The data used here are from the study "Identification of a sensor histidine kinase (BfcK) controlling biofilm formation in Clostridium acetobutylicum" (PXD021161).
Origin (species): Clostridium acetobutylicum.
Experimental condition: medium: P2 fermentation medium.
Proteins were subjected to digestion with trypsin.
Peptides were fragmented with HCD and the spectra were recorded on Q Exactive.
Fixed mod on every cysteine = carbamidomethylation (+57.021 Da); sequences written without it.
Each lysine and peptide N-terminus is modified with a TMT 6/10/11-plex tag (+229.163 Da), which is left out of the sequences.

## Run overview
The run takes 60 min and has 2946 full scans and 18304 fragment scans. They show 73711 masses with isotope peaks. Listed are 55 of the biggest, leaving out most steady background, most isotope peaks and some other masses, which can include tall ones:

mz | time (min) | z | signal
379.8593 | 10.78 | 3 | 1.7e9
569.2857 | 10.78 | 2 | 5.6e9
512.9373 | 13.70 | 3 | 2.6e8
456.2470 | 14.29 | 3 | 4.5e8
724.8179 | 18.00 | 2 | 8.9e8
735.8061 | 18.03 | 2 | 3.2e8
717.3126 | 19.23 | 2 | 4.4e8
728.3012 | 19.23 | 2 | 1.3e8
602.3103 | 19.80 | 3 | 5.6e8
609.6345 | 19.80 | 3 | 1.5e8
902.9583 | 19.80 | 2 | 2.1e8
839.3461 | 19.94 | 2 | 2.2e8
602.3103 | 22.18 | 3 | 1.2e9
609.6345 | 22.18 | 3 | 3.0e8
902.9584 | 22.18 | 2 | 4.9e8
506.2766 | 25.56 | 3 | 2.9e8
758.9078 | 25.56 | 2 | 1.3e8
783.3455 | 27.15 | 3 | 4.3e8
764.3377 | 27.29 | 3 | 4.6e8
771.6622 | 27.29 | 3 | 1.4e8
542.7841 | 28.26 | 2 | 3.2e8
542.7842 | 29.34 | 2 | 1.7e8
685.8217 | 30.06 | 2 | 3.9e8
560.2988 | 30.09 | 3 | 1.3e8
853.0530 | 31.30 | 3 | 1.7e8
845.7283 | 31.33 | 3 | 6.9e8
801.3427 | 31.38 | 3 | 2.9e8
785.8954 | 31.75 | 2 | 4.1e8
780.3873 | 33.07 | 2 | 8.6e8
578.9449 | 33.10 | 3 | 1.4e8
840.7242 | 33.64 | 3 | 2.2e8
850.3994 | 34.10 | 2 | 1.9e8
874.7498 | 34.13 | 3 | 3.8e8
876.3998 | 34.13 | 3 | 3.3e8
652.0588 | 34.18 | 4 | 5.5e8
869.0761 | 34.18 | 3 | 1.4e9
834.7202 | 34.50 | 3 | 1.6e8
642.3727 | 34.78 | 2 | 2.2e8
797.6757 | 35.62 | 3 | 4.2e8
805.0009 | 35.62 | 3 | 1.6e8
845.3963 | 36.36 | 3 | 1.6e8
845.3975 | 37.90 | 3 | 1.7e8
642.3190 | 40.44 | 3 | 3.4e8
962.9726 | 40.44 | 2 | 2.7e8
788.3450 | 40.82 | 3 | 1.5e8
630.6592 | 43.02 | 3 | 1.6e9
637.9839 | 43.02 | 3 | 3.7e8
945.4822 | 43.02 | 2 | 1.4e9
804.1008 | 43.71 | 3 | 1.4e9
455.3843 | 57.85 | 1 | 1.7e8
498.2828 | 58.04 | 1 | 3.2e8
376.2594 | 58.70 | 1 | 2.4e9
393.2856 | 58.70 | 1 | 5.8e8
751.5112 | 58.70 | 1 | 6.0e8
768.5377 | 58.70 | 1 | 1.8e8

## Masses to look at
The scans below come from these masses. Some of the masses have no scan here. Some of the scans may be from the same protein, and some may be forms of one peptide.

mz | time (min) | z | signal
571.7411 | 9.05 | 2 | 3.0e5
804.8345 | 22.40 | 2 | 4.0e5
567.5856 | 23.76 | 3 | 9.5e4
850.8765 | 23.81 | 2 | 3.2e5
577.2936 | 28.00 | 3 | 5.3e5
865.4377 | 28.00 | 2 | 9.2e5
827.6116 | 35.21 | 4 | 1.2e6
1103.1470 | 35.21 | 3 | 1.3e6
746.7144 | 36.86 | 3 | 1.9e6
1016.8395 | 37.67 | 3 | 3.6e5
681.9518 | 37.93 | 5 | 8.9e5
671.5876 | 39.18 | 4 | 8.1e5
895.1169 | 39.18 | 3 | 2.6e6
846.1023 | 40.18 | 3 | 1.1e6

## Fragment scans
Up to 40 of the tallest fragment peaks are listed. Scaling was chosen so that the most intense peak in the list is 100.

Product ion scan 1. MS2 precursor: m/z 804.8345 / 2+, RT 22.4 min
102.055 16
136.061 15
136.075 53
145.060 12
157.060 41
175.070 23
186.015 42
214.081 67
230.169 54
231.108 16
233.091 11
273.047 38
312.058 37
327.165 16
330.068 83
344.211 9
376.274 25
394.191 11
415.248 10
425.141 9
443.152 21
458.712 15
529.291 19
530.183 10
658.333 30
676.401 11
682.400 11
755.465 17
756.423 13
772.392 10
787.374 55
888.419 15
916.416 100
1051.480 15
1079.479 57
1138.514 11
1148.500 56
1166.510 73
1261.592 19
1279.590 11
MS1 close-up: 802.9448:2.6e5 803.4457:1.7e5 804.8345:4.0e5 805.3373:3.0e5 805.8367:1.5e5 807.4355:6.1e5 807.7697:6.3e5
Putative peptide: NANEEEYSIGSS(+79.97)
Est. probability: 65%
Other candidates: NANEEEYSIGS(+79.97)S (35%)
Protein: Alpha-S2-casein (CSN1S2, P02663, Bos taurus), a common contaminant
Fragment annotation for the first candidate:
186.015: y1
273.047: y2
330.068: y3
443.152: y4
530.183: y5
344.211: b1
415.248: b2
529.291: b3
658.333: b4
787.374: b5
916.416: b6
1079.479: b7
1166.510: b8
1279.590: b9
175.070: y2-H3PO4
312.058: y3-H2O
425.141: y4-H2O
1148.500: b8-H2O
1261.592: b9-H2O
888.419: a6
1051.480: a7
1138.514: a8
145.060: int. GS
102.055: immonium E
136.075: immonium Y
230.169: cleaved tag

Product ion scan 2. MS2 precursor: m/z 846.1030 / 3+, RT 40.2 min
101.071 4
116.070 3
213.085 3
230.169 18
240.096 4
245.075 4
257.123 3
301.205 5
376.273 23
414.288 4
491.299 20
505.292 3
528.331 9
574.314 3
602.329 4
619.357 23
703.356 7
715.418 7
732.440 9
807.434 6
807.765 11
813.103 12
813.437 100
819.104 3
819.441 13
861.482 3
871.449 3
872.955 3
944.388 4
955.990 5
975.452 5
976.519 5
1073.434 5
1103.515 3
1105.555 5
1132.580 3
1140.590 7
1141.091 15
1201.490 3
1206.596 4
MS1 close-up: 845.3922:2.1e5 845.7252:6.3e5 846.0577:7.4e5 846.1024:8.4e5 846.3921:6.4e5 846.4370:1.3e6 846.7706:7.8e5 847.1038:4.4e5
Putative peptide: AINPS(+79.97)KENLCSTFCK
Est. probability: 70%
Protein: Alpha-S2-casein (CSN1S2, P02663, Bos taurus), a common contaminant, if the peptide is right
Fragment annotation:
376.273: y1
871.449: y5
872.955: y10²⁺
301.205: b1
414.288: b2
528.331: b3
955.990: y12-H3PO4²⁺
813.437: parent-H3PO4³⁺
230.169: cleaved tag

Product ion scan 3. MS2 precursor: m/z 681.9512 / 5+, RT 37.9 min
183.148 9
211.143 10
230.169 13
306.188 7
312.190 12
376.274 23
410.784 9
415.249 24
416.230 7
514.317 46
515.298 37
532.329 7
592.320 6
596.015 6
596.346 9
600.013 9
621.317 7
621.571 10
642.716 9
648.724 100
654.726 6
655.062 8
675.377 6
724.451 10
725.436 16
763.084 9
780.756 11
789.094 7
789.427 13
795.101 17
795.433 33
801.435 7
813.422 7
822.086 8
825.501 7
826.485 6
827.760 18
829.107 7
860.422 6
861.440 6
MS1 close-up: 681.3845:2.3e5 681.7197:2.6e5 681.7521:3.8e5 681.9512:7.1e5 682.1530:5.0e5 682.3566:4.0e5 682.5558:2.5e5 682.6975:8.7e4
Putative peptide: NAVPITPT(+79.97)LN(+0.98)REQLSTS(+79.97)EENSKK selected as M+1
Est. probability: 25%
Other candidates: NAVPITPT(+79.97)LNREQLSTS(+79.97)EEN(+0.98)SKK selected as M+1 (15%); NAVPITPT(+79.97)LNREQ(+0.98)LSTS(+79.97)EENSKK selected as M+1 (5%)
Protein: Alpha-S2-casein (CSN1S2, P02663, Bos taurus), a common contaminant, if the peptide is right
Fragment annotation for the first candidate:
376.274: y1
410.784: y3²⁺
532.329: y5²⁺
415.249: b2
514.317: b3
724.451: b5
825.501: b6
312.190: int. PIT
230.169: cleaved tag

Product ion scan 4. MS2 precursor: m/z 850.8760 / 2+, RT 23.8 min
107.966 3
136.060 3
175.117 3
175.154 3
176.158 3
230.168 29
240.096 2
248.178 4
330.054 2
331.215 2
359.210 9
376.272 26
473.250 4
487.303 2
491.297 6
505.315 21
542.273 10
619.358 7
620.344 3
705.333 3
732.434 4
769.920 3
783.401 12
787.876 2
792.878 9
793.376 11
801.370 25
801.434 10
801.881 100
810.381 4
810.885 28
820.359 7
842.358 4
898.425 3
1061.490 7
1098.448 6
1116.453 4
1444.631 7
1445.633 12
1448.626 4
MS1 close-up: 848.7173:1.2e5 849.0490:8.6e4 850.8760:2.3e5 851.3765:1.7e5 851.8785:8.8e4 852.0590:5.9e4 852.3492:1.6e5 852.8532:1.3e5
Putative peptide: ENS(+79.97)YDYDEK
Est. probability: 99%
Protein: Cell division protein SepF (sepF, Q97H93)
Fragment annotation:
376.272: y1
505.315: y2
620.344: y3
783.401: y4
898.425: y5
1061.490: y6
359.210: b1
473.250: b2
487.303: y2-H2O
542.273: b3-H3PO4
705.333: b4-H3PO4
820.359: b5-H3PO4
1098.448: b7-H3PO4
331.215: a1
801.881: parent-H3PO4²⁺
842.358: parent-NH3²⁺
230.168: cleaved tag

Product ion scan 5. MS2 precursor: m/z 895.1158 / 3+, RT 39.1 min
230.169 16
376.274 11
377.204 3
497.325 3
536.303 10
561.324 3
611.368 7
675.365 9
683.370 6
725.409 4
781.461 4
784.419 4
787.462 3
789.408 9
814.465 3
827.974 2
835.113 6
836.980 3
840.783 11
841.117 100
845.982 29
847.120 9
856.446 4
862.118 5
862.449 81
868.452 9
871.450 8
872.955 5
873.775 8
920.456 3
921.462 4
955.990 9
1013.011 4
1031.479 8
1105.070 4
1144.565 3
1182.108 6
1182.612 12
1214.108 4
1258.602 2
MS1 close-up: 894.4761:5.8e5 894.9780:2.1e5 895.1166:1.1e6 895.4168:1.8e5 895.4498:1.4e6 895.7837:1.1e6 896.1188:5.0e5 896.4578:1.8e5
Putative peptide: M(+15.99)AINPS(+79.97)KENLCSTFCK
Est. probability: 99%
Protein: Alpha-S2-casein (CSN1S2, P02663, Bos taurus), a common contaminant
Fragment annotation:
376.274: y1
536.303: y2
683.370: y3
784.419: y4
871.450: y5
1031.479: y6
1144.565: y7
1258.602: y8
872.955: y10²⁺
377.204: b1
561.324: b3
675.365: b4
955.990: y12-H3PO4²⁺
1013.011: y13-H3PO4²⁺
1105.070: y15-H3PO4²⁺
497.325: b3-CH4SO
611.368: b4-CH4SO
862.449: parent-H3PO4³⁺
873.775: parent-CH4SO³⁺
230.169: cleaved tag

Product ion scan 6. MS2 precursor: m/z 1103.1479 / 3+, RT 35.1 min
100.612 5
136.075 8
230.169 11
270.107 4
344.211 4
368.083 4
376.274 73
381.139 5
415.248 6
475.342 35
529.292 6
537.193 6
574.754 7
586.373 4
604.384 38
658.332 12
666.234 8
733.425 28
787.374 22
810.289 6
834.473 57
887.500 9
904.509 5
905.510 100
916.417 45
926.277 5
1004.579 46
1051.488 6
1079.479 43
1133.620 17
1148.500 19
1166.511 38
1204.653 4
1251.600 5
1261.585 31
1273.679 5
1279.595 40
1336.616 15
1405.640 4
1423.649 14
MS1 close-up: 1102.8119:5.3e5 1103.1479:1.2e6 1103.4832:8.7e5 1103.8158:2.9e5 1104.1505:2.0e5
Putative peptide: NANEEEYSIGSSS(+79.97)EES(+79.97)AEVATEEVK selected as M+1
Est. probability: 65%
Other candidates: NANEEEYSIGSS(+79.97)SEES(+79.97)AEVATEEVK selected as M+1 (25%); NANEEEYSIGSS(+79.97)S(+79.97)EESAEVATEEVK selected as M+1 (5%)
Protein: Alpha-S2-casein (CSN1S2, P02663, Bos taurus), a common contaminant
Fragment annotation for the first candidate:
376.274: y1
475.342: y2
604.384: y3
733.425: y4
834.473: y5
905.510: y6
1004.579: y7
1133.620: y8
1204.653: y9
344.211: b1
415.248: b2
529.292: b3
658.332: b4
787.374: b5
916.417: b6
1079.479: b7
1166.511: b8
1279.595: b9
1336.616: b10
1423.649: b11
586.373: y3-H2O
887.500: y6-H2O
1273.679: y10-H3PO4
1148.500: b8-H2O
1261.585: b9-H2O
1405.640: b11-H2O
1051.488: a7
1251.600: a9
368.083: int. ES(+79.97)A
136.075: immonium Y
230.169: cleaved tag

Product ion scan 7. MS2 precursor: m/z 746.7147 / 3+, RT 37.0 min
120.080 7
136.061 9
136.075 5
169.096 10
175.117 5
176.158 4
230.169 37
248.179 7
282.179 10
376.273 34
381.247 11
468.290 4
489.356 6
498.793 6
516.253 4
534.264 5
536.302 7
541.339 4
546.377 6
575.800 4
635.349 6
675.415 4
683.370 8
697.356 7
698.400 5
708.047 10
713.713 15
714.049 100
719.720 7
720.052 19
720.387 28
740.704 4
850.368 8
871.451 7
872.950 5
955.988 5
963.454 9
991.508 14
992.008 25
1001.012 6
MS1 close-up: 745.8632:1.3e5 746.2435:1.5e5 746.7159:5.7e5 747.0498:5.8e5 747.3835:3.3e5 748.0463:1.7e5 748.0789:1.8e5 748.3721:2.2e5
Against scan 5, this peptide measures about 445.20 Da lighter. Shared peaks include scan 5's y1, y2, y3, y5 and y10²⁺.
Putative peptide: PS(+79.97)KENLCSTFCK
Est. probability: 99%
Protein: Alpha-S2-casein (CSN1S2, P02663, Bos taurus), a common contaminant
Fragment annotation:
376.273: y1
536.302: y2
683.370: y3
871.451: y5
872.950: y10²⁺
498.793: b5-H3PO4²⁺
635.349: b7-H3PO4²⁺
714.049: parent-H3PO4³⁺
740.704: parent-H2O³⁺
120.080: immonium F
230.169: cleaved tag

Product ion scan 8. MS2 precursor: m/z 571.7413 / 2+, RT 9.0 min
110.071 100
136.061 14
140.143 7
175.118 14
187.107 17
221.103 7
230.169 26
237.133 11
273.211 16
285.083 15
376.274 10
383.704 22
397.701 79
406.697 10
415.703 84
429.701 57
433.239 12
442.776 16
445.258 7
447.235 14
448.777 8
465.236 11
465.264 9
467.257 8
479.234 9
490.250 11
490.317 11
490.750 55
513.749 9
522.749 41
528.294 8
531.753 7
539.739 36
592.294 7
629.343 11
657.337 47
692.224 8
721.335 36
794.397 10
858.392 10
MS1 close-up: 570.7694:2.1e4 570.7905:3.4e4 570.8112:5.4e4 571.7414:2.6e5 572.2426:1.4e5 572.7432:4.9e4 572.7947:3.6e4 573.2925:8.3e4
Putative peptide: NTM(+15.99)EHVS(+79.97)
Est. probability: 99%
Protein: Alpha-S2-casein (CSN1S2, P02663, Bos taurus), a common contaminant
Fragment annotation:
285.083: y2
445.258: b2
592.294: b3
721.335: b4
858.392: b5
429.701: b5²⁺
479.234: b6²⁺
187.107: y2-H3PO4
528.294: b3-CH4SO
657.337: b4-CH4SO
794.397: b5-CH4SO
522.749: parent-H3PO4²⁺
539.739: parent-CH4SO²⁺
110.071: immonium H
230.169: cleaved tag

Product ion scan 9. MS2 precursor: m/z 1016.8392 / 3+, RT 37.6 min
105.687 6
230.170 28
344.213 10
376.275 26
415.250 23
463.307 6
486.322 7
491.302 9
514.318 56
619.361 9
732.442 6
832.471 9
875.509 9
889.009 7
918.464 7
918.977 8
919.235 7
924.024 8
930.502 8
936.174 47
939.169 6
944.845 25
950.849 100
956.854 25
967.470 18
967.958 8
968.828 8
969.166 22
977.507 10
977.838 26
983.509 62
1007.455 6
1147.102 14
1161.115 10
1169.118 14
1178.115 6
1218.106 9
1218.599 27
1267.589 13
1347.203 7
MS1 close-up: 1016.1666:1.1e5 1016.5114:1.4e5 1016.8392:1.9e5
Putative peptide: NAVPITPTLNREQLS(+79.97)TS(+79.97)EENSK selected as M+2
Est. probability: 20%
Other candidates: NAVPITPTLNREQLST(+79.97)S(+79.97)EENSK selected as M+2 (20%); NAVPITPTLNREQLS(+79.97)T(+79.97)SEENSK selected as M+2 (15%); NAVPITPTLNREQLSTS(+79.97)EENS(+79.97)K selected as M+2 (5%)
Protein: Alpha-S2-casein (CSN1S2, P02663, Bos taurus), a common contaminant, if the peptide is right
Fragment annotation for the first candidate:
376.275: y1
463.307: y2
344.213: b1
415.250: b2
514.318: b3
832.471: b13²⁺
889.009: b14²⁺
1218.106: y19-H3PO4²⁺
486.322: a3
983.509: parent-H3PO4³⁺
230.170: cleaved tag
1218.599: y19-H3PO4²⁺ iso1

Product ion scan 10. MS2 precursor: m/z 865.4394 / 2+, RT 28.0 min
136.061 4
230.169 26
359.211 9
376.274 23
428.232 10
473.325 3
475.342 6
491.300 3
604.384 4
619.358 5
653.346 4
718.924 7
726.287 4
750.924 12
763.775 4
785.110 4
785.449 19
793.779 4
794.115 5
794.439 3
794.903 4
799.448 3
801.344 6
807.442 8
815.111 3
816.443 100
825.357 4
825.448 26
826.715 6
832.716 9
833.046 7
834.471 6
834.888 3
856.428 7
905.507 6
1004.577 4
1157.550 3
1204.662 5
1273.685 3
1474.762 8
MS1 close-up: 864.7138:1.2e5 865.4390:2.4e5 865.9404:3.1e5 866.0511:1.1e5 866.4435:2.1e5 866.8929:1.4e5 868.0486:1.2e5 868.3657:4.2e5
Putative peptide: ES(+79.97)AEVATEEVK
Est. probability: 99%
Protein: Alpha-S2-casein (CSN1S2, P02663, Bos taurus), a common contaminant
Fragment annotation:
376.274: y1
475.342: y2
604.384: y3
834.471: y5
905.507: y6
1004.577: y7
1204.662: y9
359.211: b1
726.287: b4
825.357: b5
1273.685: y10-H3PO4
428.232: b2-H3PO4
1157.550: b9-H3PO4
816.443: parent-H3PO4²⁺
856.428: parent-H2O²⁺
230.169: cleaved tag

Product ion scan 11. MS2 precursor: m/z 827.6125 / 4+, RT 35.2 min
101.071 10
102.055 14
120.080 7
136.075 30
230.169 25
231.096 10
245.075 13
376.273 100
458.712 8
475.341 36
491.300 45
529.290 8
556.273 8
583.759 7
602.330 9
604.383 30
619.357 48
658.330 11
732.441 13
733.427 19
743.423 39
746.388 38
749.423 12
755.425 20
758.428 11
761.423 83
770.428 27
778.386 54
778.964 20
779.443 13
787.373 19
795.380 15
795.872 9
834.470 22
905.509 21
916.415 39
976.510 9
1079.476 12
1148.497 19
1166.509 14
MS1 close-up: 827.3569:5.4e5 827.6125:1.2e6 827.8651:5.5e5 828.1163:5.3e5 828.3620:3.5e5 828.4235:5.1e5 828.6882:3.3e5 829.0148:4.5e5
Putative peptide: NANEEEYSIGS(+79.97)S(+79.97)SEESAEVATEEVK selected as M+1
Est. probability: 15%
Other candidates: NANEEEYSIGS(+79.97)SSEES(+79.97)AEVATEEVK selected as M+1 (15%); NANEEEYSIGS(+79.97)SS(+79.97)EESAEVATEEVK selected as M+1 (15%); NANEEEYSIGSS(+79.97)SEES(+79.97)AEVATEEVK selected as M+1 (15%)
Protein: Alpha-S2-casein (CSN1S2, P02663, Bos taurus), a common contaminant, if the peptide is right
Fragment annotation for the first candidate:
376.273: y1
475.341: y2
604.383: y3
733.427: y4
834.470: y5
905.509: y6
529.290: b3
658.330: b4
787.373: b5
916.415: b6
1079.476: b7
1166.509: b8
1148.497: b8-H2O
231.096: int. TE
102.055: immonium E
136.075: immonium Y
230.169: cleaved tag

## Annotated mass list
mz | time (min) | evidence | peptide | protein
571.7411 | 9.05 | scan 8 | NTM(+15.99)EHVS(+79.97) | CSN1S2 of Bos taurus, a contaminant
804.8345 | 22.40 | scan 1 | NANEEEYSIGSS(+79.97) (site uncertain) | CSN1S2 of Bos taurus, a contaminant
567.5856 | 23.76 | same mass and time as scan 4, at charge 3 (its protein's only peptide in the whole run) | ENS(+79.97)YDYDEK | sepF (rests on one peptide)
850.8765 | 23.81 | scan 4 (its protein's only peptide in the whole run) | ENS(+79.97)YDYDEK | sepF (rests on one peptide)
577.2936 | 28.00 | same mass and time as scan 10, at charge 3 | ES(+79.97)AEVATEEVK | CSN1S2 of Bos taurus, a contaminant
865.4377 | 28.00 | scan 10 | ES(+79.97)AEVATEEVK | CSN1S2 of Bos taurus, a contaminant
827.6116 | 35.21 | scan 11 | NANEEEYSIGS(+79.97)S(+79.97)SEESAEVATEEVK selected as M+1 (only a guess) | CSN1S2 of Bos taurus, a contaminant, if the peptide is right
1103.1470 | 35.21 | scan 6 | NANEEEYSIGSSS(+79.97)EES(+79.97)AEVATEEVK selected as M+1 (site uncertain) | CSN1S2 of Bos taurus, a contaminant
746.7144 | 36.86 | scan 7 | PS(+79.97)KENLCSTFCK | CSN1S2 of Bos taurus, a contaminant
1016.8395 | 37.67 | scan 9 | NAVPITPTLNREQLS(+79.97)TS(+79.97)EENSK selected as M+2 (only a guess) | CSN1S2 of Bos taurus, a contaminant, if the peptide is right
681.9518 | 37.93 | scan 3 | NAVPITPT(+79.97)LN(+0.98)REQLSTS(+79.97)EENSKK selected as M+1 (only a guess) | CSN1S2 of Bos taurus, a contaminant, if the peptide is right
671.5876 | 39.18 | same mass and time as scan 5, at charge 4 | M(+15.99)AINPS(+79.97)KENLCSTFCK | CSN1S2 of Bos taurus, a contaminant
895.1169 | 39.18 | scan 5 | M(+15.99)AINPS(+79.97)KENLCSTFCK | CSN1S2 of Bos taurus, a contaminant
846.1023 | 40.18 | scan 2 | AINPS(+79.97)KENLCSTFCK (uncertain) | CSN1S2 of Bos taurus, a contaminant, if the peptide is right

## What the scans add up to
- Scans 1, 5, 6, 7, 8 and 10: 6 peptides of Alpha-S2-casein (CSN1S2, P02663, Bos taurus), a common contaminant. These scans cover residues 17-23, 41-56 and 61-85 of its 222 residues. Scans 2, 3, 9 and 11 may belong here too.